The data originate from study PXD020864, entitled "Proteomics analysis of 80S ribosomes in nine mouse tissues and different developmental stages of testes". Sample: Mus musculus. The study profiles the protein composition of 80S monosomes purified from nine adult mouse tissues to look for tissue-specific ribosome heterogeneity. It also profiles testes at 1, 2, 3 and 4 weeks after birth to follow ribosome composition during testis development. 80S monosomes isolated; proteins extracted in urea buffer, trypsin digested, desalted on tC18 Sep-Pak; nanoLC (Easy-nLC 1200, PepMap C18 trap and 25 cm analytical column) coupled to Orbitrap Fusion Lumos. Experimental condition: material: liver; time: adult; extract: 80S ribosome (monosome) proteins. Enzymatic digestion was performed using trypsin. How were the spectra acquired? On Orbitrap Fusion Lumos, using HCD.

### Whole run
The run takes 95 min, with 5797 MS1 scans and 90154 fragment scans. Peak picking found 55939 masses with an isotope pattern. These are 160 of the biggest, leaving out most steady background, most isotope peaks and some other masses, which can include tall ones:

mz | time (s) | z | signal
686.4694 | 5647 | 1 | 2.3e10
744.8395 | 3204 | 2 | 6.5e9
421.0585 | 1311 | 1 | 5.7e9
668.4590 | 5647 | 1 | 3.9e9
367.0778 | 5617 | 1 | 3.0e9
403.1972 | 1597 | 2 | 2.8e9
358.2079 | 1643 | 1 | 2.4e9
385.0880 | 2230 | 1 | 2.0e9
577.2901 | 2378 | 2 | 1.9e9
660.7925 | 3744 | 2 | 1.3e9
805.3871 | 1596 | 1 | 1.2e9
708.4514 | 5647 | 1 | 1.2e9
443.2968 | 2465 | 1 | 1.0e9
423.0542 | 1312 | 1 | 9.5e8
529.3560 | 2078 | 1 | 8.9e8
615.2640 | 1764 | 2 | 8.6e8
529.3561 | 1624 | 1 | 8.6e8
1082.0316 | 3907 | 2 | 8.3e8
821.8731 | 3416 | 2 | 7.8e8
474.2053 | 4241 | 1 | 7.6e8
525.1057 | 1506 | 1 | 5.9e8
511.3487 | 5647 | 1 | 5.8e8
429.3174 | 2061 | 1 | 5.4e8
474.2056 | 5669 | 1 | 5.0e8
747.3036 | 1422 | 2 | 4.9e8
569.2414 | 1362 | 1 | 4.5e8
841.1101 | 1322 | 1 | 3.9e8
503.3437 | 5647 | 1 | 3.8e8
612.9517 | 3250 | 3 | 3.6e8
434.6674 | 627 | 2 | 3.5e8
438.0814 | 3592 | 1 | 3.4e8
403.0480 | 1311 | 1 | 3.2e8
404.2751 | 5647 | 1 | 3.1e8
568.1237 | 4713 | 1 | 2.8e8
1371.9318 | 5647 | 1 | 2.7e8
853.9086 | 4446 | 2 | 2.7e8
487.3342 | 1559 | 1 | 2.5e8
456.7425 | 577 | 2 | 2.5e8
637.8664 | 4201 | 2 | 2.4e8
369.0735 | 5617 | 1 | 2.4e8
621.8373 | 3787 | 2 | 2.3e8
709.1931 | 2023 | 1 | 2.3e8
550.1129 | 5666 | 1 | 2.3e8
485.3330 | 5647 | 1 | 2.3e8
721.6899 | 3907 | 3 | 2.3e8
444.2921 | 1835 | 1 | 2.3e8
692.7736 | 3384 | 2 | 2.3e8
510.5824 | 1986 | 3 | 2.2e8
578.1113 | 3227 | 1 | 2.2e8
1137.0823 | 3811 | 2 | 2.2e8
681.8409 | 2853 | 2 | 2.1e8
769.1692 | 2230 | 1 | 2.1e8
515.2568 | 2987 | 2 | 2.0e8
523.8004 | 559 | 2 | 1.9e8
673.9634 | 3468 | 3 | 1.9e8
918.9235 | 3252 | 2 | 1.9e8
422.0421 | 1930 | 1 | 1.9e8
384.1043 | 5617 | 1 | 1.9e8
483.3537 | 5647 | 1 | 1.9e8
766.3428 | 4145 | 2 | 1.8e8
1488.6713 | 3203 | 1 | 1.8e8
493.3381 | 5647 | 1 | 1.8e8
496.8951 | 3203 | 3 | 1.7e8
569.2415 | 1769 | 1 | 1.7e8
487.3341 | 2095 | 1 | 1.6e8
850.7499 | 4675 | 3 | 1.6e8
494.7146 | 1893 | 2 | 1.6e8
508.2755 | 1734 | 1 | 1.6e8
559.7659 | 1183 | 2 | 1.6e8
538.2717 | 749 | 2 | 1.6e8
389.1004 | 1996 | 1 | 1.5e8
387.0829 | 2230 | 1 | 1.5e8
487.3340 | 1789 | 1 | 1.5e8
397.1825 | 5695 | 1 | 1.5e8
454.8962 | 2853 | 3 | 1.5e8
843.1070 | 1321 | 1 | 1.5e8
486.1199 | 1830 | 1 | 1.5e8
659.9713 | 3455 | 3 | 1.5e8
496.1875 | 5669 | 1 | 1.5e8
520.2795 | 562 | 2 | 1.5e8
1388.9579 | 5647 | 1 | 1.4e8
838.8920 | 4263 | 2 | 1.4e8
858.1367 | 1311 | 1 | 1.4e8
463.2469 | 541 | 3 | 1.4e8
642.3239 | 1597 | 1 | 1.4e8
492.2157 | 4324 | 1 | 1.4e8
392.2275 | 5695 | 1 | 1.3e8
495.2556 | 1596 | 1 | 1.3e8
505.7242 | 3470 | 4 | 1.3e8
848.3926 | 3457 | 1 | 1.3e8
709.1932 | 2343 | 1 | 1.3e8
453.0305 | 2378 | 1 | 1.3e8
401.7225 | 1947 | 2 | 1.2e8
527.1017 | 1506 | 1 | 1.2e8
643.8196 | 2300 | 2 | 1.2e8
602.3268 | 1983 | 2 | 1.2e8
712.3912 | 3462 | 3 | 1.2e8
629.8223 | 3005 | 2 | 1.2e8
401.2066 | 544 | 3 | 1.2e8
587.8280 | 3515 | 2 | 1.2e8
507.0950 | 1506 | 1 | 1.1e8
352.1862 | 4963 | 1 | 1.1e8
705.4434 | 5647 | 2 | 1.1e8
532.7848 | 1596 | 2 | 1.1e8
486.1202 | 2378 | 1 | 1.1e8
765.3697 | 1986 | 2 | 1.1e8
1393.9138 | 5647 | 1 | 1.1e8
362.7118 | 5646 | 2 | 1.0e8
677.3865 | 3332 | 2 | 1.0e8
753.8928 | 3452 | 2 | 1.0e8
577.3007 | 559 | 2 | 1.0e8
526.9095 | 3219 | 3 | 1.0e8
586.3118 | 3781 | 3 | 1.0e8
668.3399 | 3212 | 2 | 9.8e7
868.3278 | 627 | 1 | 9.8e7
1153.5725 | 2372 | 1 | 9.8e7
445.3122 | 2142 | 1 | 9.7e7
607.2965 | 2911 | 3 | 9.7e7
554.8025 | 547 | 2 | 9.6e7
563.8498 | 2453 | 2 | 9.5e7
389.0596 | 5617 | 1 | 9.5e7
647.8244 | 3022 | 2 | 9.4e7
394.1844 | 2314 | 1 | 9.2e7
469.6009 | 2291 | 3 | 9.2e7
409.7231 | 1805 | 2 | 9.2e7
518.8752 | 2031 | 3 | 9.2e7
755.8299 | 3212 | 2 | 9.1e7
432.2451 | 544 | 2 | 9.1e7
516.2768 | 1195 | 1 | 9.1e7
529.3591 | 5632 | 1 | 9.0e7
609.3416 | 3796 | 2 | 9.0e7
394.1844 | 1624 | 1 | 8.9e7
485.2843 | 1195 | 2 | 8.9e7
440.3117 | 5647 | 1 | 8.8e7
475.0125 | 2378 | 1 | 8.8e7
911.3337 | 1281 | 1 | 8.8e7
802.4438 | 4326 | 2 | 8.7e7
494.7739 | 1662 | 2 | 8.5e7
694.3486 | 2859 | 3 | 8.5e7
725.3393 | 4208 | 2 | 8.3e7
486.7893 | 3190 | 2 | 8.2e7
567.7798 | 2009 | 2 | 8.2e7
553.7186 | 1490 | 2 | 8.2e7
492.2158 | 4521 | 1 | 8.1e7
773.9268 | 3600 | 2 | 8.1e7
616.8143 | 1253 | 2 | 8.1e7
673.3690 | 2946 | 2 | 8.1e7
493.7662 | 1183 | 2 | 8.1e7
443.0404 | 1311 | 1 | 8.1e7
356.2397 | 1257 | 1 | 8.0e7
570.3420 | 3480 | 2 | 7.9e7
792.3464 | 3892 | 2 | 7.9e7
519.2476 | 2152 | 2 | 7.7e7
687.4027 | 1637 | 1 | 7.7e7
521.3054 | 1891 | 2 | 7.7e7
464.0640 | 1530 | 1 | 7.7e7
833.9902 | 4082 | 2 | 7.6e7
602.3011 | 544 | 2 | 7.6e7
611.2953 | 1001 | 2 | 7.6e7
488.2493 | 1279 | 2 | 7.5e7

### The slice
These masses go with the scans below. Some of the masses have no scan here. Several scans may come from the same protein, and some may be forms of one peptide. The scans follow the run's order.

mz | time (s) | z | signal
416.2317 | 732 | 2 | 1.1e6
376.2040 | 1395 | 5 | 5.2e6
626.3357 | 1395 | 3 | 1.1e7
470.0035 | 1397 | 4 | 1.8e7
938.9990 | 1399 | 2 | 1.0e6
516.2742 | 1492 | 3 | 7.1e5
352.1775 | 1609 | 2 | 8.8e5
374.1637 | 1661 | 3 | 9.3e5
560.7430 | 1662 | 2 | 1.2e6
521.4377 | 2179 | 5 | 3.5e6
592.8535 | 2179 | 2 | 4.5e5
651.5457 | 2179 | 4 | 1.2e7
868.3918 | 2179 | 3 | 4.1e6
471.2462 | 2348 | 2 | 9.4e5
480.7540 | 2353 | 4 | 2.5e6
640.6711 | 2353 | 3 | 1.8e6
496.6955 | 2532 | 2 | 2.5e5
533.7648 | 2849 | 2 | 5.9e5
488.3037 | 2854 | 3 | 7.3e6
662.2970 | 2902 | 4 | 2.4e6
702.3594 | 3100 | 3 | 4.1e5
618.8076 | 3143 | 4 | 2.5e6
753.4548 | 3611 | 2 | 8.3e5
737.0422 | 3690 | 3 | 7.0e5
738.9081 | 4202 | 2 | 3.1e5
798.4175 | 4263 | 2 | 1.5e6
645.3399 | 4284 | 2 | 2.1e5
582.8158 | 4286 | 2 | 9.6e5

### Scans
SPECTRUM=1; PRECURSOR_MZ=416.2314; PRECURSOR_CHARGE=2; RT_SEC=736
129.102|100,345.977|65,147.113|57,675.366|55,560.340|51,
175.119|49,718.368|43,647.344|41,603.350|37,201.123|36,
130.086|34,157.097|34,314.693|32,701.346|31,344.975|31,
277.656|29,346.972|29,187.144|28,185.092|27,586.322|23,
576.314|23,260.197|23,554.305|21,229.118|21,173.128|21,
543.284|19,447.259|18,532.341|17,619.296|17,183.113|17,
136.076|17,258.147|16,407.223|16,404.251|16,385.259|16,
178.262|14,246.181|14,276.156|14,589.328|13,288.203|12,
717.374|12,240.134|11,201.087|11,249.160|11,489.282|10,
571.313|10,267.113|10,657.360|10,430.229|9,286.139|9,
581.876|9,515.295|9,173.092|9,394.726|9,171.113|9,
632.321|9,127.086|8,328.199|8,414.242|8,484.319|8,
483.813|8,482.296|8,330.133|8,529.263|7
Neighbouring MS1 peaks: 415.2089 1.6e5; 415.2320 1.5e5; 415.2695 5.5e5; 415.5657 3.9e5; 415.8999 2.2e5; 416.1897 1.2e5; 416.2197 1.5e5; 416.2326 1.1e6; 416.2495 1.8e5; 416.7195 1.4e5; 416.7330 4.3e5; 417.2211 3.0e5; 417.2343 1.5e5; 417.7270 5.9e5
Fragment ions:
* 147.113 = y1 +K
* 276.156 = y2 +E
* 447.259 = y3 +K(+43.01)
* 603.350 = y5 +GV
* 718.368 = y6 +D
* 229.118 = b2 +LD
* 286.139 = b3 +G
* 129.102 = y1-H2O
* 130.086 = y1-NH3
* 430.229 = y3-NH3
* 586.322 = y5-NH3
* 701.346 = y6-NH3
* 201.123 = a2
* 258.147 = a3
* 407.223 = parent-H2O^2+
* 328.199 = internal GVK(+43.01)
Ranked matches:
- LDGVK(+43.01)EK (prob. 0.80)
- (+43.01)-LDGVKEK (prob. 0.05)
The site of the modification is ambiguous.
Source protein: Albumin (Alb, P07724)

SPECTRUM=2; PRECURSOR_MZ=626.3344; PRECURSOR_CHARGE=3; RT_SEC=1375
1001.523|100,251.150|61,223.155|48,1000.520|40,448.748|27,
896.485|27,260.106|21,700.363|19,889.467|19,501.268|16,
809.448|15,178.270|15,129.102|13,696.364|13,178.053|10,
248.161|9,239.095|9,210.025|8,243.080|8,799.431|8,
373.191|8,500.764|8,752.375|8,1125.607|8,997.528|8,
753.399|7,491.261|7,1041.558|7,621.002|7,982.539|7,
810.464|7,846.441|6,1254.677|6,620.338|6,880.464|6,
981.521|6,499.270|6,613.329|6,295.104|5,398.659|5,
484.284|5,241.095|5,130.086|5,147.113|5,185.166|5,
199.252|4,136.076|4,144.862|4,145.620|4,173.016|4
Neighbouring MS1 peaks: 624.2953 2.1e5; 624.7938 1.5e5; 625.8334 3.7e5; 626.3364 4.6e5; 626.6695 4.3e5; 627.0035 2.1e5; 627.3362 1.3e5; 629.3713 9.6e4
Fragment ions:
* 147.113 = y1 +K
* 248.161 = y2 +T
* 484.284 = y4 +HV
* 613.329 = y5 +E
* 700.363 = y6 +S
* 799.431 = y7 +V
* 896.485 = y8 +P
* 448.748 = y8^2+
* 997.528 = y9 +T
* 499.270 = y9^2+
* 1125.607 = y10 +K
* 1254.677 = y11 +E
* 696.364 = y12^2+ +H
* 809.448 = y14^2+ +LL
* 889.467 = y15^2+ +C(+57.02)
* 260.106 = b2 +VC(+57.02)
* 373.191 = b3 +L
* 752.375 = b6 +LHE
* 880.464 = b7 +K
* 981.521 = b8 +T
* 491.261 = b8^2+
* 129.102 = y1-H2O
* 130.086 = y1-NH3
* 620.338 = parent-H2O^3+
Ranked matches:
- VC(+57.02)LLHEKTPVSEHVTK (prob. 0.99)
Source protein: Albumin (Alb, P07724)

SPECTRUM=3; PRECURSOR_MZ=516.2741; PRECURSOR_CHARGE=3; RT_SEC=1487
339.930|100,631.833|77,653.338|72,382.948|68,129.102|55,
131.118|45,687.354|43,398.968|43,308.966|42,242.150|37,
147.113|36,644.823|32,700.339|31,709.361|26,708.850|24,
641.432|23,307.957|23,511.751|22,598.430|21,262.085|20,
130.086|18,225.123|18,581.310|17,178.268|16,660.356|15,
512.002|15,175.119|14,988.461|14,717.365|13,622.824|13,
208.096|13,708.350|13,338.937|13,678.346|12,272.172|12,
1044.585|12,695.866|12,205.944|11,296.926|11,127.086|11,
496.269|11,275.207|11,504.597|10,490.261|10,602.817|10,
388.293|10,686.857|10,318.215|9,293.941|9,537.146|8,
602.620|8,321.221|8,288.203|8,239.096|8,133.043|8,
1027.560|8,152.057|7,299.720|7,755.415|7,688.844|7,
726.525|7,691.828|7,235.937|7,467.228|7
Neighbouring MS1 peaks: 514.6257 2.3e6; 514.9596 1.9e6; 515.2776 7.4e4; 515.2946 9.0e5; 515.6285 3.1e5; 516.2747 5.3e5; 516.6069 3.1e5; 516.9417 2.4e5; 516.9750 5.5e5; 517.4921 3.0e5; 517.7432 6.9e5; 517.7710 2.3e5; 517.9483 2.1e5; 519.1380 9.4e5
Fragment ions:
* 147.113 = y1 +K
* 275.207 = y2 +K
* 388.293 = y3 +L
* 598.430 = y5 +PL
* 299.720 = y5^2+
* 1044.585 = y8 +C(+57.02)DK(+43.01)
* 602.817 = y9^2+ +C(+57.02)
* 653.338 = y10^2+ +T
* 717.365 = y11^2+ +Q
* 242.150 = b2 +LQ
* 129.102 = y1-H2O
* 130.086 = y1-NH3
* 1027.560 = y8-NH3
* 644.823 = y10-NH3^2+
* 708.350 = y11-H2O^2+
* 708.850 = y11-NH3^2+
* 225.123 = b2-NH3
* 537.146 = internal TC(+57.02)C(+57.02)D
* 133.043 = immonium C(cam)
Ranked matches:
- LQTC(+57.02)C(+57.02)DK(+43.01)PLLKK (prob. 0.50)
Source protein: Albumin (Alb, P07724), if the peptide is right

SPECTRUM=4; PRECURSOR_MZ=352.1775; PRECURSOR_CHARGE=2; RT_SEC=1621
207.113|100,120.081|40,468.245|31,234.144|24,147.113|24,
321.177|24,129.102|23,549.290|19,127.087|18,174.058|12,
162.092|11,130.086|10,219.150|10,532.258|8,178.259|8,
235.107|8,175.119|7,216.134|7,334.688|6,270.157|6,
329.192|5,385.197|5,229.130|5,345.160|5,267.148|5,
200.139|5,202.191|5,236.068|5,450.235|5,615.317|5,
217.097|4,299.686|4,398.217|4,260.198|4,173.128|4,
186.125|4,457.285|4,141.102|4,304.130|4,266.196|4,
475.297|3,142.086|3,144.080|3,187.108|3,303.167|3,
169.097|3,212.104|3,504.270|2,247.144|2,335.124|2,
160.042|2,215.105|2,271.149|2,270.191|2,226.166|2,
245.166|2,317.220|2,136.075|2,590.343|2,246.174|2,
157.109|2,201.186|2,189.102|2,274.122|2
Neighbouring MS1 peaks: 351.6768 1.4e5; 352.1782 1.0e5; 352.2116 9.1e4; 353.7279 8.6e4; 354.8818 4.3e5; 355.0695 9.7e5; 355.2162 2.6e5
Fragment ions: nothing assigned
Ranked matches: no peptide assigned

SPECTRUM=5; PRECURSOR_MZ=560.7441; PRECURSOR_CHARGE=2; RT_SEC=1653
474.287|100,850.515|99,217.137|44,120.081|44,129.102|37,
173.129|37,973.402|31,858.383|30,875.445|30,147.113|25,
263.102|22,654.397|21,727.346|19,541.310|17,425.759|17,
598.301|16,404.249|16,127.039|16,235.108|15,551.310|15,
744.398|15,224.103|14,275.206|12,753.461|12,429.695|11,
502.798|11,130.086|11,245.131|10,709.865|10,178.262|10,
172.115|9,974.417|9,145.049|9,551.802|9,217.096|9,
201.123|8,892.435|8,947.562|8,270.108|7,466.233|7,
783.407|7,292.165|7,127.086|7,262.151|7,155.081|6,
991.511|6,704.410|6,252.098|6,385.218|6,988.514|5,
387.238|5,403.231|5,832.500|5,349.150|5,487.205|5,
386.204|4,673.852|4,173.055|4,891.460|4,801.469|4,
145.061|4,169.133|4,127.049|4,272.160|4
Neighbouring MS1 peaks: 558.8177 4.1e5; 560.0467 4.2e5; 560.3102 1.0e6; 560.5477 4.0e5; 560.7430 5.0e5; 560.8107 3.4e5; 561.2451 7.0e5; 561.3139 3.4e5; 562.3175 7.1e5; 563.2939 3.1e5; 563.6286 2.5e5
Fragment ions:
* 147.113 = y1 +K
* 275.206 = y2 +K
* 598.301 = y4 +C(+57.02)Y
* 727.346 = y5 +E
* 858.383 = y6 +M
* 429.695 = y6^2+
* 973.402 = y7 +D
* 487.205 = y7^2+
* 263.102 = b2 +FD
* 129.102 = y1-H2O
* 130.086 = y1-NH3
* 235.108 = a2
* 120.081 = immonium F
Ranked matches:
- FDMEC(+57.02)YKK (prob. 0.99)
Source protein: Cytochrome P450 3A11 (Cyp3a11, Q64459)

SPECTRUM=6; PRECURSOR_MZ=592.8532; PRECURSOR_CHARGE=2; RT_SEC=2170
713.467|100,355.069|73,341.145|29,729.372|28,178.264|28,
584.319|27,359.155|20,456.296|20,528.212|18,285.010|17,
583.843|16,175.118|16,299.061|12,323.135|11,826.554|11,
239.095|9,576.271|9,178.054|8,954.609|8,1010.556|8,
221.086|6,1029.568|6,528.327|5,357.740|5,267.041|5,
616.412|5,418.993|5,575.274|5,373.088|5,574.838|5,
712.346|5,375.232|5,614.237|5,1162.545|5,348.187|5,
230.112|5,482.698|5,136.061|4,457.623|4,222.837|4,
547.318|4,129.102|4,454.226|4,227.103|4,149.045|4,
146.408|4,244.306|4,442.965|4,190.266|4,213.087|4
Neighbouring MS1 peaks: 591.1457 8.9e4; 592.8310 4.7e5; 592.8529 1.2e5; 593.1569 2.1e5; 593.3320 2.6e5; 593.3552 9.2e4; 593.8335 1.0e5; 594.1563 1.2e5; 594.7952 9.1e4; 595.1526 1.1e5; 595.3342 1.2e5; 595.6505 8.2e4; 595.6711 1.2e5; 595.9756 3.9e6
Fragment ions:
* 175.118 = y1 +R
* 375.232 = y3 +LS
* 616.412 = y5 +LK
* 713.467 = y6 +P
* 826.554 = y7 +I
* 954.609 = y8 +Q
* 528.327 = y9^2+ +T
* 359.155 = b3 +ETQ
* 213.087 = b2-H2O
* 341.145 = b3-H2O
* 454.226 = b4-H2O
* 583.843 = parent-H2O^2+
Ranked matches:
- ETQIPLKLSR (prob. 0.50)
- ETQIPLKISR (prob. 0.50)
Leucine and isoleucine cannot be told apart here.
Source protein: Cytochrome P450 3A11 (Cyp3a11, Q64459) (or a close relative)

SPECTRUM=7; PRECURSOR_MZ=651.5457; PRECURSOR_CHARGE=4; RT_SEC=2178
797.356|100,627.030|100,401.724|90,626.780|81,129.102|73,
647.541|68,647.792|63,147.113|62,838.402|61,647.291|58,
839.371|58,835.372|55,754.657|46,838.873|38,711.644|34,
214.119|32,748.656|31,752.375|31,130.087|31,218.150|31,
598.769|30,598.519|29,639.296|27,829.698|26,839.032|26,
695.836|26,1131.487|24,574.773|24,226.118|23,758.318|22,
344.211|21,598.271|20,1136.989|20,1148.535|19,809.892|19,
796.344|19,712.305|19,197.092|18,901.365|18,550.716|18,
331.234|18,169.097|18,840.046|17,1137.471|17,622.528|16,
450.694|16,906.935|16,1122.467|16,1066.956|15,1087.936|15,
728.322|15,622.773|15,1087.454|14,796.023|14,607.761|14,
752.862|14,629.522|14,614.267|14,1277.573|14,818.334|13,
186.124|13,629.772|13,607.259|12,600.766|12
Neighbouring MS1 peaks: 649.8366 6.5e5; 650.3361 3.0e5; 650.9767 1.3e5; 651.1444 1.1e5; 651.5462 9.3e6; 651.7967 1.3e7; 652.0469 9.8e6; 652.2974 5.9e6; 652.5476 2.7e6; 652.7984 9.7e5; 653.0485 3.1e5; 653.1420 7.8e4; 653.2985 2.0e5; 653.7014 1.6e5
Fragment ions:
* 147.113 = y1 +K
* 218.150 = y2 +A
* 331.234 = y3 +L
* 344.211 = y6^2+ +RAE
* 401.724 = y7^2+ +D
* 1148.535 = y10 +C(+57.02)AD
* 574.773 = y10^2+
* 1277.573 = y11 +E
* 639.296 = y11^2+
* 695.836 = y12^2+ +L
* 752.375 = y13^2+ +L
* 809.892 = y14^2+ +D
* 838.402 = y15^2+ +G
* 906.935 = y16^2+ +H
* 1066.956 = y18^2+ +C(+57.02)C(+57.02)
* 711.644 = y18^3+
* 1131.487 = y19^2+ +E
* 754.657 = y19^3+
* 797.356 = y20^3+ +K
* 598.271 = y20^4+
* 835.372 = y21^3+ +N
* 626.780 = y21^4+
* 214.119 = b2 +VN
* 550.716 = b9^2+
* 607.259 = b10^2+ +L
* 728.322 = b12^2+ +LE
* 901.365 = b15^2+ +C(+57.02)AD
* 758.318 = b19^3+
* 129.102 = y1-H2O
* 130.087 = y1-NH3
* 197.092 = b2-NH3
* 186.124 = a2
* 647.291 = parent-NH3^4+
* 598.519 = y20^4+ 13C
* 598.769 = y20^4+ 13C2
* 607.761 = b10^2+ 13C
* 627.030 = y21^4+ 13C
* 647.541 = parent-NH3^4+ 13C
* 647.792 = parent-NH3^4+ 13C2
Ranked matches:
- VNKEC(+57.02)C(+57.02)HGDLLEC(+57.02)ADDRAELAK (prob. 0.99)
Source protein: Albumin (Alb, P07724)

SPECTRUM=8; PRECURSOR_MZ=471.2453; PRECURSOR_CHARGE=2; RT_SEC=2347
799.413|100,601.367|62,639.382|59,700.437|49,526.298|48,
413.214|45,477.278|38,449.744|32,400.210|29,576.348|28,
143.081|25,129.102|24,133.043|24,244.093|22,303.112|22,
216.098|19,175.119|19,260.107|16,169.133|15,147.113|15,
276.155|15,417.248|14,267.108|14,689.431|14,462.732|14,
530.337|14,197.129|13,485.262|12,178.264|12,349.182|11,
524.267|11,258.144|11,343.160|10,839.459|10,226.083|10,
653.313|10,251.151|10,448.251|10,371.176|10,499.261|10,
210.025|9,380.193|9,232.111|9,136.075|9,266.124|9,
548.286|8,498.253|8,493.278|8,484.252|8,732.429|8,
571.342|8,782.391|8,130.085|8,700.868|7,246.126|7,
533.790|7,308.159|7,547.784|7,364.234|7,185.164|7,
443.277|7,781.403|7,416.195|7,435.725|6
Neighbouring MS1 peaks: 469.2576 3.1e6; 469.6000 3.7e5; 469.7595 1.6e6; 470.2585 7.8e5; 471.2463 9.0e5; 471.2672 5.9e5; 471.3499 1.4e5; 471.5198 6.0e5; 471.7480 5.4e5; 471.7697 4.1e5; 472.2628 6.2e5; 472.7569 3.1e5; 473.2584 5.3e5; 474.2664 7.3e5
Fragment ions:
* 147.113 = y1 +K
* 276.155 = y2 +E
* 413.214 = y3 +H
* 526.298 = y4 +L
* 639.382 = y5 +L
* 799.413 = y6 +C(+57.02)
* 400.210 = y6^2+
* 143.081 = b1 +(+43.01)-V
* 303.112 = b2 +C(+57.02)
* 416.195 = b3 +L
* 129.102 = y1-H2O
* 130.085 = y1-NH3
* 258.144 = y2-H2O
* 781.403 = y6-H2O
* 782.391 = y6-NH3
* 462.732 = parent-NH3^2+
* 364.234 = internal LLH
* 380.193 = internal LHE
* 493.278 = internal LLHE
* 524.267 = internal C(+57.02)LLH
* 133.043 = immonium C(cam)
Ranked matches:
- (+43.01)-VC(+57.02)LLHEK (prob. 0.85)
Source protein: Albumin (Alb, P07724)

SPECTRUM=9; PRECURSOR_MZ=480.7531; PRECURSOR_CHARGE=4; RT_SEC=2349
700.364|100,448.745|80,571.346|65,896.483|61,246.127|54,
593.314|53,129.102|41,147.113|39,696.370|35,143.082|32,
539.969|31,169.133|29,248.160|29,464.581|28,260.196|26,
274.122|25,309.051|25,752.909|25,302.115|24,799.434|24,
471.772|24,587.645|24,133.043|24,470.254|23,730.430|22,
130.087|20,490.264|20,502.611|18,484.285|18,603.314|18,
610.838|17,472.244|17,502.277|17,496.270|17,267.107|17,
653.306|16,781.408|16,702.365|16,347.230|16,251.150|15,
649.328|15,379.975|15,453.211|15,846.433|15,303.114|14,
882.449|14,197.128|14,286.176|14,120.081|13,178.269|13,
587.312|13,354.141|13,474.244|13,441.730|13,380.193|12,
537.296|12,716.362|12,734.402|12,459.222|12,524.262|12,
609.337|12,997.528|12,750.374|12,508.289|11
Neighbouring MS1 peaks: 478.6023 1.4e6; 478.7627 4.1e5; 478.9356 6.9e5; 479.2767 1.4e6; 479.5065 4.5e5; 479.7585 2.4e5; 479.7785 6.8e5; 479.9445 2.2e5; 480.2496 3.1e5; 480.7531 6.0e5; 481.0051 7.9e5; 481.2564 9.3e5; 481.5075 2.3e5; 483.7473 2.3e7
Against scan 2, this peptide measures about 43.00 Da heavier. The peaks in common include that scan's y2, y4, y6, y7, y8, y8^2+, y9 and y12^2+. Shifted by that mass: scan 2's b2 to 303.114.
Fragment ions:
* 147.113 = y1 +K
* 248.160 = y2 +T
* 347.230 = y3 +V
* 484.285 = y4 +H
* 700.364 = y6 +SE
* 799.434 = y7 +V
* 896.483 = y8 +P
* 448.745 = y8^2+
* 997.528 = y9 +T
* 696.370 = y12^2+ +HEK
* 464.581 = y12^3+
* 752.909 = y13^2+ +L
* 502.277 = y13^3+
* 539.969 = y14^3+ +L
* 593.314 = y15^3+ +C(+57.02)
* 143.082 = b1 +(+43.01)-V
* 303.114 = b2 +C(+57.02)
* 129.102 = y1-H2O
* 130.087 = y1-NH3
* 490.264 = y9-H2O^2+
* 169.133 = internal PV-CO
* 197.128 = internal PV
* 246.127 = internal C(+57.02)L-CO
* 251.150 = internal LH
* 267.107 = internal HE
* 274.122 = internal C(+57.02)L
* 354.141 = internal SEH
* 380.193 = internal LHE
* 453.211 = internal VSEH
* 508.289 = internal LHEK
* 524.262 = internal C(+57.02)LLH
* 649.328 = internal PVSEHV
* 133.043 = immonium C(cam)
* 502.611 = y13^3+ 13C
Ranked matches:
- (+43.01)-VC(+57.02)LLHEKTPVSEHVTK (prob. 0.90)
Source protein: Albumin (Alb, P07724)

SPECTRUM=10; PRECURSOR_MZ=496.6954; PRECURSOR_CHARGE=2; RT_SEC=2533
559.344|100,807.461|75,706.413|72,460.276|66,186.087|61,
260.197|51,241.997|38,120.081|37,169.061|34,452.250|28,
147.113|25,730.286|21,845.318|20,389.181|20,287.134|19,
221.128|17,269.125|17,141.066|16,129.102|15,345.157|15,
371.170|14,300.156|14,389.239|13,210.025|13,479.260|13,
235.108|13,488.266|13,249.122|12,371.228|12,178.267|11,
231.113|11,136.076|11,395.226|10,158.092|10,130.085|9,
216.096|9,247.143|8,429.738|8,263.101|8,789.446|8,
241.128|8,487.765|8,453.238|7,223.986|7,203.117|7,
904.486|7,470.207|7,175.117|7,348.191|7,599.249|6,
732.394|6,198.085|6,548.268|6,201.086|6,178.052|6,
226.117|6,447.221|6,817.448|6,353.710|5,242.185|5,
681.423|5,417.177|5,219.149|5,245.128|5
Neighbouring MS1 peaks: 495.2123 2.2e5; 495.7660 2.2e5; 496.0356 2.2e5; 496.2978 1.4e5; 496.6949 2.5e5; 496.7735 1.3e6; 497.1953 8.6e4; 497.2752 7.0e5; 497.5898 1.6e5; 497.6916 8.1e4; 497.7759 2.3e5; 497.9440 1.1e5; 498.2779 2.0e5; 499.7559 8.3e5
Compared with scan 5, this peptide measures about 128.10 Da lighter. The peaks in common include scan 5's b2 and y1. Shifted by that mass: scan 5's y4 to 470.207 (y3 here), y5 to 599.249 (y4 here), y6 to 730.286 (y5 here), y7 to 845.318 (y6 here).
Fragment ions:
* 147.113 = y1 +K
* 470.207 = y3 +C(+57.02)Y
* 599.249 = y4 +E
* 730.286 = y5 +M
* 845.318 = y6 +D
* 263.101 = b2 +FD
* 129.102 = y1-H2O
* 130.085 = y1-NH3
* 235.108 = a2
* 120.081 = immonium F
* 136.076 = immonium Y
Ranked matches:
- FDMEC(+57.02)YK (prob. 0.90)
Source protein: Cytochrome P450 3A11 (Cyp3a11, Q64459)
Likely co-fragmented peptide: ANTFVAELK (2+, m/z 496.77): b2 186.087, y2 260.197, b3 287.134, y3 389.239, y4 460.276, y5 559.344, y6 706.413, y7 807.461

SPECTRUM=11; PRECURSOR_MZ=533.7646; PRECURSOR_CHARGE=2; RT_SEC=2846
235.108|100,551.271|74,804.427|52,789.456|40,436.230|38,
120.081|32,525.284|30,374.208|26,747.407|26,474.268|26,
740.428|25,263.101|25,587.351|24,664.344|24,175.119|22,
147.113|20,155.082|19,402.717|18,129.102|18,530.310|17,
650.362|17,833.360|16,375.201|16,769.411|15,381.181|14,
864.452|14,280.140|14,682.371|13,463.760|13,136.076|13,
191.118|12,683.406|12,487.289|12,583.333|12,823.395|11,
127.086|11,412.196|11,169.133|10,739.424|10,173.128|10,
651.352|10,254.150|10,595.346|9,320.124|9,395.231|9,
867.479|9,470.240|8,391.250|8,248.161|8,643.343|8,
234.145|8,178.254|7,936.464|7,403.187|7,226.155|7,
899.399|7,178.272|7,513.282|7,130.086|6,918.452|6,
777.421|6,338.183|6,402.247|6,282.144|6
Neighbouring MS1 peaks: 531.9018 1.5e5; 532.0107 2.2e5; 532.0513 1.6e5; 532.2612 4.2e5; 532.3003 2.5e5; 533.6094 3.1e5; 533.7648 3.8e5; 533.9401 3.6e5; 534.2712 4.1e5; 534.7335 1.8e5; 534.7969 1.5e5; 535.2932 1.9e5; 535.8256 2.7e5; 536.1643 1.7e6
Fragment ions:
* 147.113 = y1 +K
* 234.145 = y2 +S
* 381.181 = y3 +M(+15.99)
* 650.362 = y6 +VGI
* 747.407 = y7 +P
* 374.208 = y7^2+
* 804.427 = y8 +G
* 402.717 = y8^2+
* 263.101 = b2 +DF
* 320.124 = b3 +G
* 129.102 = y1-H2O
* 130.086 = y1-NH3
* 487.289 = y5-CH4SO
* 683.406 = y7-CH4SO
* 740.428 = y8-CH4SO
* 235.108 = a2
* 254.150 = internal GPV
* 120.081 = immonium F
Ranked matches:
- DFGPVGIM(+15.99)SK (prob. 0.99)
Source protein: Cytochrome P450 3A11 (Cyp3a11, Q64459)
Likely co-fragmented peptide: AFGHHSVSLLDGGFR (3+, m/z 533.94): y1 175.119, y4 436.230, y6 664.344, y7 777.421, y8 864.452, b9 936.464

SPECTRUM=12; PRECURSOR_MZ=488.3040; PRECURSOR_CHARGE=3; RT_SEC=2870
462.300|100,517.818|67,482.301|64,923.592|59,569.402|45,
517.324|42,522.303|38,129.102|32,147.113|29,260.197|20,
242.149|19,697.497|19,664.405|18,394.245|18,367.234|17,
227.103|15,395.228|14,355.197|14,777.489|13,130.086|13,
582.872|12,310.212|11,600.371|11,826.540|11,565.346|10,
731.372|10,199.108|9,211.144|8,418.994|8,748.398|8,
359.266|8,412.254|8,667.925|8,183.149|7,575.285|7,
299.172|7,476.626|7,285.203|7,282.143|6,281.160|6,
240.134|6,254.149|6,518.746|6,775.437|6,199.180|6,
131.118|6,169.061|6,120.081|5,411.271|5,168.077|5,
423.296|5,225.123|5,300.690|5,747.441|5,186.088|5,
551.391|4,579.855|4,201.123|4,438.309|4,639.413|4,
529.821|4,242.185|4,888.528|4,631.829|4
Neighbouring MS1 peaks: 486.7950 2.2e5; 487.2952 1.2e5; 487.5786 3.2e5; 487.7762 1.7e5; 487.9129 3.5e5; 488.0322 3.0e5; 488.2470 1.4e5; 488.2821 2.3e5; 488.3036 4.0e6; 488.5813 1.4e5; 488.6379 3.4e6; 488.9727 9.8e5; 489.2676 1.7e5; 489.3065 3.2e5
Fragment ions:
* 147.113 = y1 +K
* 260.197 = y2 +L
* 359.266 = y3 +V
* 569.402 = y5 +PI
* 285.203 = y5^2+
* 697.497 = y6 +K
* 826.540 = y7 +E
* 923.592 = y8 +P
* 462.300 = y8^2+
* 582.872 = y10^2+ +LQ
* 639.413 = y11^2+ +L
* 667.925 = y12^2+ +G
* 186.088 = b2 +QG
* 299.172 = b3 +L
* 412.254 = b4 +L
* 129.102 = y1-H2O
* 130.086 = y1-NH3
* 242.185 = y2-H2O
* 517.324 = y9-H2O^2+
* 517.818 = y9-NH3^2+
* 168.077 = b2-H2O
* 169.061 = b2-NH3
* 281.160 = b3-H2O
* 282.143 = b3-NH3
* 394.245 = b4-H2O
* 395.228 = b4-NH3
* 522.303 = b5-H2O
* 748.398 = b7-H2O
* 482.301 = parent-H2O^3+
* 183.149 = internal PI-CO
* 199.108 = internal PE-CO
* 211.144 = internal PI
* 227.103 = internal PE
* 242.149 = internal LQ
* 310.212 = internal PIV
* 355.197 = internal PEK
* 423.296 = internal PIVL
* 438.309 = internal KPIV
* 664.405 = internal PEKPIV
Ranked matches:
- QGLLQPEKPIVLK (prob. 0.50)
- QGILQPEKPIVLK (prob. 0.50)
Leucine and isoleucine cannot be told apart here.
Source protein: Cytochrome P450 3A11 (Cyp3a11, Q64459) (or a close relative)

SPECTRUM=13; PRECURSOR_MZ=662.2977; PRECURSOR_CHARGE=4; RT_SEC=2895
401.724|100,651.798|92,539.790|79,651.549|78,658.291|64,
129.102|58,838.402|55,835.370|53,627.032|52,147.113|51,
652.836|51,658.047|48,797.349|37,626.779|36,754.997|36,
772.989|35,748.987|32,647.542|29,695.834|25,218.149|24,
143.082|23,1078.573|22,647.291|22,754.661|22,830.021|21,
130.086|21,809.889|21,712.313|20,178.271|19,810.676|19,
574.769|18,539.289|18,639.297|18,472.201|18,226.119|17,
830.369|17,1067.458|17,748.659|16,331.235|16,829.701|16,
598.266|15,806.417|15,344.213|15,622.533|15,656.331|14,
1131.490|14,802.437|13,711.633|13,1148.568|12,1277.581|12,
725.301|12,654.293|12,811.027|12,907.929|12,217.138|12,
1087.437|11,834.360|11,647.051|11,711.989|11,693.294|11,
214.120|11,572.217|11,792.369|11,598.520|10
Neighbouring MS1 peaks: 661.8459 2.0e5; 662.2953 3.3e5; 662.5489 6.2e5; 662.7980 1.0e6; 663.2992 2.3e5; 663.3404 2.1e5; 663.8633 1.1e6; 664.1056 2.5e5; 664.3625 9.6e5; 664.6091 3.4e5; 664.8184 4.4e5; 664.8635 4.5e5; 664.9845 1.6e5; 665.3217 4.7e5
Compared with scan 7, the neutral mass is about 43.01 Da heavier. Shared peaks include scan 7's y15^2+, y18^3+, y19^2+, y19^3+, y20^3+, y20^4+, y21^3+ and y21^4+. Shifted by that mass, divided by the ion's charge: that scan's b9^2+ to 572.217.
Fragment ions:
* 147.113 = y1 +K
* 218.149 = y2 +A
* 331.235 = y3 +L
* 344.213 = y6^2+ +RAE
* 802.437 = y7 +D
* 401.724 = y7^2+
* 574.769 = y10^2+ +C(+57.02)AD
* 1277.581 = y11 +E
* 639.297 = y11^2+
* 695.834 = y12^2+ +L
* 809.889 = y14^2+ +DL
* 838.402 = y15^2+ +G
* 658.291 = y17^3+ +C(+57.02)H
* 711.633 = y18^3+ +C(+57.02)
* 1131.490 = y19^2+ +E
* 754.661 = y19^3+
* 797.349 = y20^3+ +K
* 598.266 = y20^4+
* 835.370 = y21^3+ +N
* 626.779 = y21^4+
* 143.082 = b1 +(+43.01)-V
* 572.217 = b9^2+
* 129.102 = y1-H2O
* 130.086 = y1-NH3
* 658.047 = parent-NH3^4+
* 598.520 = y20^4+ 13C
* 627.032 = y21^4+ 13C
* 754.997 = y19^3+ 13C
Ranked matches:
- (+43.01)-VNKEC(+57.02)C(+57.02)HGDLLEC(+57.02)ADDRAELAK (prob. 0.80)
- VNK(+43.01)EC(+57.02)C(+57.02)HGDLLEC(+57.02)ADDRAELAK (prob. 0.10)
The site of the modification is ambiguous.
Source protein: Albumin (Alb, P07724)

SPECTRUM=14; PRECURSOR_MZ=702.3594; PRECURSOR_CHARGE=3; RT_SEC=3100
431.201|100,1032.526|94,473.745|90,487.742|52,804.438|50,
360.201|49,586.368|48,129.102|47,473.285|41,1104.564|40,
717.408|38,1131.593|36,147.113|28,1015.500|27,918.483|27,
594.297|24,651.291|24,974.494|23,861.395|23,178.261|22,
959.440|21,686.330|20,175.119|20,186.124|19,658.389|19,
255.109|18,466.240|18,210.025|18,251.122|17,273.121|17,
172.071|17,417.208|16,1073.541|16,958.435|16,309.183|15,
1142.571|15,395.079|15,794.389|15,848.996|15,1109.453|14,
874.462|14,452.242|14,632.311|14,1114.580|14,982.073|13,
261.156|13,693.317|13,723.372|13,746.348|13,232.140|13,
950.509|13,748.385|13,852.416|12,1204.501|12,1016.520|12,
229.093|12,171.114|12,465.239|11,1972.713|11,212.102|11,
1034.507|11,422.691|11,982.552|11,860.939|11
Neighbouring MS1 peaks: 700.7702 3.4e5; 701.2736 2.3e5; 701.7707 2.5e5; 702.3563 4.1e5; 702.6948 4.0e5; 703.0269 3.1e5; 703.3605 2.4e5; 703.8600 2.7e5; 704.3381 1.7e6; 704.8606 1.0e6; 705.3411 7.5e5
Fragment ions:
* 175.119 = y1 +R
* 360.201 = y3 +GQ
* 473.285 = y4 +I
* 586.368 = y5 +L
* 717.408 = y6 +M
* 804.438 = y7 +S
* 918.483 = y8 +N
* 1032.526 = y9 +N
* 1131.593 = y10 +V
* 748.385 = y13^2+ +HNI
* 172.071 = b2 +(+43.01)-GA
* 273.121 = b3 +T
* 861.395 = b8
* 431.201 = b8^2+
* 974.494 = b9 +I
* 487.742 = b9^2+
* 1073.541 = b10 +V
* 594.297 = b11^2+ +N
* 1015.500 = y9-NH3
* 1114.580 = y10-NH3
* 255.109 = b3-H2O
* 422.691 = b8-NH3^2+
* 686.330 = b13-NH3^2+
* 171.114 = internal IG
* 229.093 = internal NN
Ranked matches:
- (+43.01)-GATLSHHNIVNNSMLIGQR (prob. 0.75)
Source protein: Medium-chain acyl-CoA ligase ACSF2, mitochondrial (Acsf2, Q8VCW8), if the peptide is right

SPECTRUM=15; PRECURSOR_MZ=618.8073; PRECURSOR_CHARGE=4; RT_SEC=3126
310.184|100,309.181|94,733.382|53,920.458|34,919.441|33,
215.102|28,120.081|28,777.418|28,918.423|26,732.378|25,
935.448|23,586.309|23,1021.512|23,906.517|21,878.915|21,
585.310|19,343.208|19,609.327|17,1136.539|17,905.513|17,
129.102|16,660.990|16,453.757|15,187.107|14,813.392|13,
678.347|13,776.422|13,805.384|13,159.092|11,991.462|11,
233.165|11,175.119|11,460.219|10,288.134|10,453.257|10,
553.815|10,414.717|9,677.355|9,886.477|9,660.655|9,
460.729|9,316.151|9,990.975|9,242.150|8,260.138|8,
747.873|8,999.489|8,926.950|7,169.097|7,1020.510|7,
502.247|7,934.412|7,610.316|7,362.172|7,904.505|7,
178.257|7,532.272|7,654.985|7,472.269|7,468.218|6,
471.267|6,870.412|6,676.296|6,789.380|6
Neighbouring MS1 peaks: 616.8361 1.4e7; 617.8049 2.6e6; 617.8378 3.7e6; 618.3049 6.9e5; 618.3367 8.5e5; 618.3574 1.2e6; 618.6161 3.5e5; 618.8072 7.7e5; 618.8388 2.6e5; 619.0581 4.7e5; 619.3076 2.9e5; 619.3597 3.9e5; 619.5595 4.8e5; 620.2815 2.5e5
Fragment ions:
* 310.184 = y8^3+
* 747.873 = y13^2+
* 813.392 = y14^2+ +M
* 878.915 = y15^2+ +M
* 935.448 = y16^2+ +L
* 999.489 = y17^2+ +Q
* 215.102 = b2 +VD
* 362.172 = b3 +F
* 129.102 = y1-H2O
* 870.412 = y15-NH3^2+
* 926.950 = y16-NH3^2+
* 990.975 = y17-NH3^2+
* 585.310 = b5-H2O
* 187.107 = a2
* 120.081 = immonium F
Ranked matches:
- VDFLQLMMNSHNNSKDKVSHK (prob. 0.90)
Source protein: Cytochrome P450 3A11 (Cyp3a11, Q64459)

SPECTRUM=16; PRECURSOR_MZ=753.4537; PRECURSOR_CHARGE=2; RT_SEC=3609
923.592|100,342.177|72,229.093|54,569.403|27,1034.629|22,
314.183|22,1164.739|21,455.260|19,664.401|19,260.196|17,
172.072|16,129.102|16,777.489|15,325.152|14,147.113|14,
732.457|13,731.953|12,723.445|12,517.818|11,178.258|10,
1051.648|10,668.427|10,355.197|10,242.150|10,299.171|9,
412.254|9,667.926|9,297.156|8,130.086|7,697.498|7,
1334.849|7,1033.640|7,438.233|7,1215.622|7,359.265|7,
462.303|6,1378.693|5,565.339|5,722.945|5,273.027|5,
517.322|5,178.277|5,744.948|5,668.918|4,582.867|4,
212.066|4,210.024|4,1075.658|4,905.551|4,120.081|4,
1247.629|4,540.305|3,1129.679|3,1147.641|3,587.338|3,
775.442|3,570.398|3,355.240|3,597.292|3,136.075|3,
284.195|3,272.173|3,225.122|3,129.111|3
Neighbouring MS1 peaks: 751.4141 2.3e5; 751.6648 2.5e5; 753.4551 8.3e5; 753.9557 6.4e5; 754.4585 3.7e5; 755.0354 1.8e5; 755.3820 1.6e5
Fragment ions:
* 147.113 = y1 +K
* 260.196 = y2 +L
* 359.265 = y3 +V
* 569.403 = y5 +PI
* 697.498 = y6 +K
* 923.592 = y8 +PE
* 462.303 = y8^2+
* 1051.648 = y9 +Q
* 1164.739 = y10 +L
* 582.867 = y10^2+
* 1334.849 = y12 +GL
* 667.926 = y12^2+
* 172.072 = b1 +(+43.01)-Q
* 229.093 = b2 +G
* 342.177 = b3 +L
* 455.260 = b4 +L
* 1147.641 = b10
* 129.102 = y1-H2O
* 130.086 = y1-NH3
* 1033.640 = y9-H2O
* 1034.629 = y9-NH3
* 517.322 = y9-H2O^2+
* 517.818 = y9-NH3^2+
* 212.066 = b2-NH3
* 325.152 = b3-NH3
* 438.233 = b4-NH3
* 314.183 = a3
* 744.948 = parent-NH3^2+
* 242.150 = internal LQ
* 284.195 = internal GLL
* 355.197 = internal PEK
* 412.254 = internal GLLQ
* 664.401 = internal PEKPIV
* 668.427 = y12^2+ 13C
Ranked matches:
- (+43.01)-QGLLQPEKPIVLK (prob. 0.75)
- (+43.01)-QGILQPEKPIVLK (prob. 0.15)
Leucine and isoleucine cannot be told apart here.
Source protein: Cytochrome P450 3A11 (Cyp3a11, Q64459) (or a close relative)

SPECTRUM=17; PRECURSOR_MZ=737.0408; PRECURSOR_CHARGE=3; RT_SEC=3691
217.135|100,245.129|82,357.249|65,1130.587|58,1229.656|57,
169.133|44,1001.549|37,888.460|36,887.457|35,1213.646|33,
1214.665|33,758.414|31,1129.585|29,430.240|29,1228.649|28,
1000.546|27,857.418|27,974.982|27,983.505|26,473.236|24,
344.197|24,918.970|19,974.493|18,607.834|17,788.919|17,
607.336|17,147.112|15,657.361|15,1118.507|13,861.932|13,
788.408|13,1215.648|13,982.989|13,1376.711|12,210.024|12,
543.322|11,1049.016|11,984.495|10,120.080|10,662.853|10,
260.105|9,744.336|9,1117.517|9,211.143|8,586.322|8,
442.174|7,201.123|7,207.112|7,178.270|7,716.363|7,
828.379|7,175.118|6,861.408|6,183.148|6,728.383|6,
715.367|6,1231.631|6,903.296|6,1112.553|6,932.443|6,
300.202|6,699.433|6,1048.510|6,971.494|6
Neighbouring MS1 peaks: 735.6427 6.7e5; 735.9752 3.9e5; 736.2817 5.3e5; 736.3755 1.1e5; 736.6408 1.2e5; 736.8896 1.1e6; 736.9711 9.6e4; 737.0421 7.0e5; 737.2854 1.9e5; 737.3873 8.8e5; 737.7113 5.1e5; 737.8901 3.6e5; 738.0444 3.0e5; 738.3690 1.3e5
Fragment ions:
* 147.112 = y1 +K
* 357.249 = y3 +PL
* 699.433 = y6 +TQI
* 1213.646 = y10
* 607.336 = y10^2+
* 788.408 = y13^2+ +SFQ
* 861.932 = y14^2+ +F
* 918.970 = y15^2+ +N
* 982.989 = y16^2+ +Q
* 1048.510 = y17^2+ +M
* 245.129 = b2 +IM
* 662.853 = y11-NH3^2+
* 974.493 = y16-NH3^2+
* 217.135 = a2
* 120.080 = immonium F
* 607.834 = y10^2+ 13C
* 1049.016 = y17^2+ 13C
Ranked matches:
- IMQNFSFQPC(+57.02)KETQIPLK (prob. 0.99)
Source protein: Cytochrome P450 3A11 (Cyp3a11, Q64459)
Likely co-fragmented peptide: PFVELETNLPASR (2+, m/z 736.89): y1 175.118, y4 430.240, b4 473.236, y5 543.322, b5 586.322, y6 657.361, y7 758.414, y11 1228.649

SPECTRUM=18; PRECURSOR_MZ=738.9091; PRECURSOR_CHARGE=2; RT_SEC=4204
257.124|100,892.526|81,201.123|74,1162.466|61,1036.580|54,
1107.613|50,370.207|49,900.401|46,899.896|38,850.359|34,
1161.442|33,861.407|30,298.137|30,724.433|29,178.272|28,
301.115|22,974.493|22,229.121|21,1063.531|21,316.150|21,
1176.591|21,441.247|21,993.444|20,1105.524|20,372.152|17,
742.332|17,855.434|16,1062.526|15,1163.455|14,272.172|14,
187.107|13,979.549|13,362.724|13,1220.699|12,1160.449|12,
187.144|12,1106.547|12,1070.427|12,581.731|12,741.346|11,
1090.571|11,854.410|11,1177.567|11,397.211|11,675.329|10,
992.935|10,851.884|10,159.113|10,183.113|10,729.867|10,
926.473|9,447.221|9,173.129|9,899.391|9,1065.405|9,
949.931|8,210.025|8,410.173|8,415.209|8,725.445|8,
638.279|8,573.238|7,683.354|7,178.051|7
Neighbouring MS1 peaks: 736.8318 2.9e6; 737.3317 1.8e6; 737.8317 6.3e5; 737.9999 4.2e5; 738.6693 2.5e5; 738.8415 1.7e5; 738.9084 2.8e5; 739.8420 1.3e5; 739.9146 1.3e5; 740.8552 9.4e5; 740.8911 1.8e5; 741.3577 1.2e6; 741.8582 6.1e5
Fragment ions:
* 724.433 = y6
* 892.526 = y8 +PA
* 979.549 = y9 +S
* 1036.580 = y10 +G
* 1107.613 = y11 +A
* 1220.699 = y12 +I
* 257.124 = b3 +(+43.01)-GGV
* 370.207 = b4 +I
* 441.247 = b5 +A
* 1090.571 = y11-NH3
Ranked matches:
- (+43.01)-GGVIAGSPAPPELIR (prob. 0.35)
Source protein: Medium-chain acyl-CoA ligase ACSF2, mitochondrial (Acsf2, Q8VCW8), if the peptide is right

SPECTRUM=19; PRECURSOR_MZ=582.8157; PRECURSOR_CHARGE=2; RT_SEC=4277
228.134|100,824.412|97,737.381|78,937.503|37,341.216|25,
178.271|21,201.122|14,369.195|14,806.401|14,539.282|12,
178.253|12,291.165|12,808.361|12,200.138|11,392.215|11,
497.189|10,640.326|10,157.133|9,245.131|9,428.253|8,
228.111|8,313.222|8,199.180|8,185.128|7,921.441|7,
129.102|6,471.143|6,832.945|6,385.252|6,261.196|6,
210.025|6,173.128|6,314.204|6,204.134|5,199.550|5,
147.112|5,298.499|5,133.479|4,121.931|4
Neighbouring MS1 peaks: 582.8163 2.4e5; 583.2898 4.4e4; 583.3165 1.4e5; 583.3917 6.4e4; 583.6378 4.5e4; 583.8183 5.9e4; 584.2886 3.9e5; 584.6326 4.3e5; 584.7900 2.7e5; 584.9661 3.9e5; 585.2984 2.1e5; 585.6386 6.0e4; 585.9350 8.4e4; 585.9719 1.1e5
Fragment ions:
* 147.112 = y1 +K
* 204.134 = y2 +G
* 291.165 = y3 +S
* 392.215 = y4 +T
* 539.282 = y5 +F
* 640.326 = y6 +T
* 737.381 = y7 +P
* 369.195 = y7^2+
* 824.412 = y8 +S
* 937.503 = y9 +L
* 228.134 = b2 +(+43.01)-AL
* 341.216 = b3 +L
* 428.253 = b4 +S
* 129.102 = y1-H2O
* 806.401 = y8-H2O
* 200.138 = a2
* 313.222 = a3
* 173.128 = internal LS-CO
* 201.122 = internal LS
Ranked matches:
- (+43.01)-ALLSPTFTSGK (prob. 0.85)
Source protein: Cytochrome P450 3A11 (Cyp3a11, Q64459) (or a close relative)

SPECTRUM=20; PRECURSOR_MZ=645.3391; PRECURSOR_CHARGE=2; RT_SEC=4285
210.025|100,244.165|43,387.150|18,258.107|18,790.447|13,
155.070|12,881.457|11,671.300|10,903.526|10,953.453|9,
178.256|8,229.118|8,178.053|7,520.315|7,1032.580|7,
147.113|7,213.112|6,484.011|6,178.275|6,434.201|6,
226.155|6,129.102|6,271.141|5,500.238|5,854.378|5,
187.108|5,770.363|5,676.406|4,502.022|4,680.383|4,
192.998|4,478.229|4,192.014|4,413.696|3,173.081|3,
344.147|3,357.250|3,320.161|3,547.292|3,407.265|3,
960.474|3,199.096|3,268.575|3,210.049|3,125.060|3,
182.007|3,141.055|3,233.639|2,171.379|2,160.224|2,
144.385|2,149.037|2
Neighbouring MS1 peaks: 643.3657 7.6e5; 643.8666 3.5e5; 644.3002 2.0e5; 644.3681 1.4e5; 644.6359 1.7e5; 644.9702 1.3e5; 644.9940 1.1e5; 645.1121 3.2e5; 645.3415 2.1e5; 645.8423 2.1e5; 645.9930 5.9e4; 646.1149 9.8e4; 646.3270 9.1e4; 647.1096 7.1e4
Fragment ions:
* 147.113 = y1 +K
* 244.165 = y2 +P
* 357.250 = y3 +I
* 520.315 = y4 +Y
* 676.406 = y6 +GV
* 790.447 = y7 +N
* 903.526 = y8 +L
* 1032.580 = y9 +E
* 258.107 = b2 +(+43.01)-DV
* 387.150 = b3 +E
* 500.238 = b4 +L
* 671.300 = b6 +NG
* 770.363 = b7 +V
* 129.102 = y1-H2O
* 226.155 = y2-H2O
* 271.141 = internal NGV
* 320.161 = internal GVY
* 434.201 = internal NGVY
Ranked matches:
- (+43.01)-DVELNGVYIPK (prob. 0.90)
Source protein: Cytochrome P450 3A11 (Cyp3a11, Q64459) (or a close relative)

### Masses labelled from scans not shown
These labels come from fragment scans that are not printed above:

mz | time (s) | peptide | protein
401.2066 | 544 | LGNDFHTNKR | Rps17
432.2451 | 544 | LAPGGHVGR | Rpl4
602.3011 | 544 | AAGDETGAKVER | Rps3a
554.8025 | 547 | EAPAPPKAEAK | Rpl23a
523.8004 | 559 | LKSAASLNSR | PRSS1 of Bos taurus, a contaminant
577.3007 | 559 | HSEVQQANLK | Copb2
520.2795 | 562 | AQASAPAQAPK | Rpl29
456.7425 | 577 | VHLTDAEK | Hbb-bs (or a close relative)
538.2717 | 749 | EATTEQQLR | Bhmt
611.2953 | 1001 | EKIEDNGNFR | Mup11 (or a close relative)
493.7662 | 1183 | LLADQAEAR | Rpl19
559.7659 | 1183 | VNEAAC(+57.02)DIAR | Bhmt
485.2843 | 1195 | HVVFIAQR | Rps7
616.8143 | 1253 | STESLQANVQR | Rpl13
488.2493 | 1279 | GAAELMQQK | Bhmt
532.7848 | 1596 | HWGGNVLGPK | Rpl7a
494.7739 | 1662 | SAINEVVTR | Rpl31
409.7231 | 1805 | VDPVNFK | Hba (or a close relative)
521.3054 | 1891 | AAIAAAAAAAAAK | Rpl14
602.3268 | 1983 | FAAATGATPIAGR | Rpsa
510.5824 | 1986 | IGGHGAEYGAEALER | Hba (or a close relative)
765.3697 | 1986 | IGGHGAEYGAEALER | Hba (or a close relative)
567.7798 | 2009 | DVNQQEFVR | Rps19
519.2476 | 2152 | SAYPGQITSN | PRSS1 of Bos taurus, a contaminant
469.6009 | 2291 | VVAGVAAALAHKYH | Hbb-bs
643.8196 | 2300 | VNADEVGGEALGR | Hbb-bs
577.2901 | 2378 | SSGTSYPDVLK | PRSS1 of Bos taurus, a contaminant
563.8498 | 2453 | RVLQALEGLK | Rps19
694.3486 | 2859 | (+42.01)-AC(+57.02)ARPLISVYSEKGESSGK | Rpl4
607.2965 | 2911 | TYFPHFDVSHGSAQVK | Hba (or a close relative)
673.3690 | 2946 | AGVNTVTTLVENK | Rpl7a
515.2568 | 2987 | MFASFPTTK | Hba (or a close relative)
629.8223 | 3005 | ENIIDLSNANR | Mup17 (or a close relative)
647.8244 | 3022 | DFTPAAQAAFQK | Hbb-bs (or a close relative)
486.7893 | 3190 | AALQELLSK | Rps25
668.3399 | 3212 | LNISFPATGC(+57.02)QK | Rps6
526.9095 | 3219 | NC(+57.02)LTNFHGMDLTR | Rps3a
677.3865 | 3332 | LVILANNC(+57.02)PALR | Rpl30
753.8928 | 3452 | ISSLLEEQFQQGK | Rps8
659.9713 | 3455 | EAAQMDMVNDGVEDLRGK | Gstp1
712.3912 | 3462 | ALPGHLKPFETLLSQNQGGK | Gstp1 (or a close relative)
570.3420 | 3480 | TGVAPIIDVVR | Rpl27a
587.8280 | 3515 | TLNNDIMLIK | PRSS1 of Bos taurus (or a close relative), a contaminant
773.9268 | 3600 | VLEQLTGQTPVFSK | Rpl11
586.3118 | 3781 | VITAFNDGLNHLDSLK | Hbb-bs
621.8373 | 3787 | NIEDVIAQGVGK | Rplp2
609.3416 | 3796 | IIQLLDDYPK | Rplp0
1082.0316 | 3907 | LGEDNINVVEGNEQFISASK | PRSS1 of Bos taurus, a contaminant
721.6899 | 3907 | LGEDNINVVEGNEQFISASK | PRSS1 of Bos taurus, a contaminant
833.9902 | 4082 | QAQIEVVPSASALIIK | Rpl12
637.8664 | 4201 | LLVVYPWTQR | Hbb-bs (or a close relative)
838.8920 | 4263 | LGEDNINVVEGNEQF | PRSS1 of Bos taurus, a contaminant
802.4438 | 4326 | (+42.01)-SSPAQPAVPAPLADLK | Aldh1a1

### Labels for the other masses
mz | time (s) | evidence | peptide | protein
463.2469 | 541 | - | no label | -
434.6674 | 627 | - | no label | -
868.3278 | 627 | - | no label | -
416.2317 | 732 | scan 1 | LDGVK(+43.01)EK (site uncertain) | Alb
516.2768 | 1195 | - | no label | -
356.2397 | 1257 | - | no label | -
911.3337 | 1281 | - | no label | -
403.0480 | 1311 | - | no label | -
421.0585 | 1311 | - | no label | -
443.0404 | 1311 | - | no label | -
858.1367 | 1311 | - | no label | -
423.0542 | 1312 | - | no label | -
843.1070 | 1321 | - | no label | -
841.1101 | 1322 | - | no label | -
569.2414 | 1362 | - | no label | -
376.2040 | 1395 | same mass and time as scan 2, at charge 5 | VC(+57.02)LLHEKTPVSEHVTK | Alb
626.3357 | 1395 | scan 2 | VC(+57.02)LLHEKTPVSEHVTK | Alb
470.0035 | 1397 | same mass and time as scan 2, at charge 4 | VC(+57.02)LLHEKTPVSEHVTK | Alb
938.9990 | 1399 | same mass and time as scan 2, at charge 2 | VC(+57.02)LLHEKTPVSEHVTK | Alb
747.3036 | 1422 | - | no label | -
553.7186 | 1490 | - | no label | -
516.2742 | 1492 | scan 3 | LQTC(+57.02)C(+57.02)DK(+43.01)PLLKK (uncertain) | Alb, if the peptide is right
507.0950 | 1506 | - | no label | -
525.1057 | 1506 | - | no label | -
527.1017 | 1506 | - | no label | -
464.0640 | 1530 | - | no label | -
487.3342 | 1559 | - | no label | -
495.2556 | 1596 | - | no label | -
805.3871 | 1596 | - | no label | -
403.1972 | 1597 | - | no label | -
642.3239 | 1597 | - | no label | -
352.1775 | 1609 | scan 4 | no label | -
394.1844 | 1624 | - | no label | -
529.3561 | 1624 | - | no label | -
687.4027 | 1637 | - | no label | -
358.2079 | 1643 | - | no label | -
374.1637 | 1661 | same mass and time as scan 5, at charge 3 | FDMEC(+57.02)YKK | Cyp3a11
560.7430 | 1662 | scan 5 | FDMEC(+57.02)YKK | Cyp3a11
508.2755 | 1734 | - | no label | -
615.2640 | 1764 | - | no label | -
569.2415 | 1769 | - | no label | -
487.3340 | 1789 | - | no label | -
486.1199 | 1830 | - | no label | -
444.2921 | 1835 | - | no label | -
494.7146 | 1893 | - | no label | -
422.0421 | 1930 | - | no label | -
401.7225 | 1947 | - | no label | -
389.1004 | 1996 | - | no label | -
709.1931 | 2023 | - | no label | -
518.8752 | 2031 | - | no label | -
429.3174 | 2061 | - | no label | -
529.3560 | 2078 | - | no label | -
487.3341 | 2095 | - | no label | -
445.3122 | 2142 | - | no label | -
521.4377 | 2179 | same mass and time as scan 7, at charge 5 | VNKEC(+57.02)C(+57.02)HGDLLEC(+57.02)ADDRAELAK | Alb
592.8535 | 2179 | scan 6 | ETQIPLKLSR (I or L uncertain) | Cyp3a11 (or a close relative)
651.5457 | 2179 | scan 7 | VNKEC(+57.02)C(+57.02)HGDLLEC(+57.02)ADDRAELAK | Alb
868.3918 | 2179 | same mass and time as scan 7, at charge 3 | VNKEC(+57.02)C(+57.02)HGDLLEC(+57.02)ADDRAELAK | Alb
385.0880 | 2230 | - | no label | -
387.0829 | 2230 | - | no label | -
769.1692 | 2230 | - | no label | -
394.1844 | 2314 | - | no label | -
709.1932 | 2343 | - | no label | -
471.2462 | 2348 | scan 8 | (+43.01)-VC(+57.02)LLHEK | Alb
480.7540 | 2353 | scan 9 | (+43.01)-VC(+57.02)LLHEKTPVSEHVTK | Alb
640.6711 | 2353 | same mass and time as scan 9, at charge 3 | (+43.01)-VC(+57.02)LLHEKTPVSEHVTK | Alb
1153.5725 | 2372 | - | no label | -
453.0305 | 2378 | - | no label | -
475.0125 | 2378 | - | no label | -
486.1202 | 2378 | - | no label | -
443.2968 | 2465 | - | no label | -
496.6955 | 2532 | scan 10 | FDMEC(+57.02)YK | Cyp3a11
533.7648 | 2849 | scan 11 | DFGPVGIM(+15.99)SK | Cyp3a11
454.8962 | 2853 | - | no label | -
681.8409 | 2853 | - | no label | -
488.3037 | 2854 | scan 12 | QGLLQPEKPIVLK (I or L uncertain) | Cyp3a11 (or a close relative)
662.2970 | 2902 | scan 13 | (+43.01)-VNKEC(+57.02)C(+57.02)HGDLLEC(+57.02)ADDRAELAK (site uncertain) | Alb
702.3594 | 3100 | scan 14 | (+43.01)-GATLSHHNIVNNSMLIGQR (uncertain) | Acsf2, if the peptide is right
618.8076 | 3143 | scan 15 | VDFLQLMMNSHNNSKDKVSHK | Cyp3a11
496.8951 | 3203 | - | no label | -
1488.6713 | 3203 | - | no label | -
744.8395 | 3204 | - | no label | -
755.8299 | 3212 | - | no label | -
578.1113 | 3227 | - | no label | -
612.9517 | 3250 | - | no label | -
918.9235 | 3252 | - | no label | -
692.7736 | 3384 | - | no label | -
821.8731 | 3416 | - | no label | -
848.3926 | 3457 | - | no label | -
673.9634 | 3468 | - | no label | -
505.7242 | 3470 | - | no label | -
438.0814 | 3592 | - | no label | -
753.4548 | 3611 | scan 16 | (+43.01)-QGLLQPEKPIVLK (I or L uncertain) | Cyp3a11 (or a close relative)
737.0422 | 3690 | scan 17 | IMQNFSFQPC(+57.02)KETQIPLK | Cyp3a11
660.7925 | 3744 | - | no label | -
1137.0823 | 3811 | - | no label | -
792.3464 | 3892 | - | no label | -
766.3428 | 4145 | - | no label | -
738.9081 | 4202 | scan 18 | (+43.01)-GGVIAGSPAPPELIR (only a guess) | Acsf2, if the peptide is right
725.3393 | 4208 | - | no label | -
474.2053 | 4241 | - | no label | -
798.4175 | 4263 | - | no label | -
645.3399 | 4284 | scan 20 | (+43.01)-DVELNGVYIPK | Cyp3a11 (or a close relative)
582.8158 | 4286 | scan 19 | (+43.01)-ALLSPTFTSGK | Cyp3a11 (or a close relative)
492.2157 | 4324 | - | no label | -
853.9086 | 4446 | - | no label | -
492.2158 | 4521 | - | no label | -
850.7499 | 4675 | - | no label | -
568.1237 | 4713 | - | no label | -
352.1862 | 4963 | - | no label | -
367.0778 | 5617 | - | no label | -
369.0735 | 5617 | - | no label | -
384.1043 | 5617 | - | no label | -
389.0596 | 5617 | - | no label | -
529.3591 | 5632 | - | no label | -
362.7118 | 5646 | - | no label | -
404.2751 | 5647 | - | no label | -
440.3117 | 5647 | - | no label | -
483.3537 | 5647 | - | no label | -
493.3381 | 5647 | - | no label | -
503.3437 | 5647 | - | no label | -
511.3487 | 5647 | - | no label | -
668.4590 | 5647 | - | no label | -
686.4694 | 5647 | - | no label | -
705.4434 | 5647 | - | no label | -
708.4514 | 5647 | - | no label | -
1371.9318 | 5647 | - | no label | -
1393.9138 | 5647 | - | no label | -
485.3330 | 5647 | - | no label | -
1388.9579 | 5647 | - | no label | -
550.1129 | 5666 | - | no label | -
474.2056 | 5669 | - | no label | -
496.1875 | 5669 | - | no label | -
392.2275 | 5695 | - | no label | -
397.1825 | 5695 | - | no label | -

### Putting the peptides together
- Scans 1, 2, 7, 8, 9 and 13: 4 peptides of Albumin (Alb, P07724). These scans cover residues 206-212, 265-286 and 484-499 of its 608 residues. Scan 3 may belong here too.
- Scans 5, 6, 10, 11, 12, 15, 16, 17, 19 and 20: 9 peptides of Cytochrome P450 3A11 (Cyp3a11, Q64459). These scans cover residues 60-67, 107-116, 131-141, 269-289, 381-391 and 460-493 of its 504 residues. 4 of the peptides could also come from a close relative.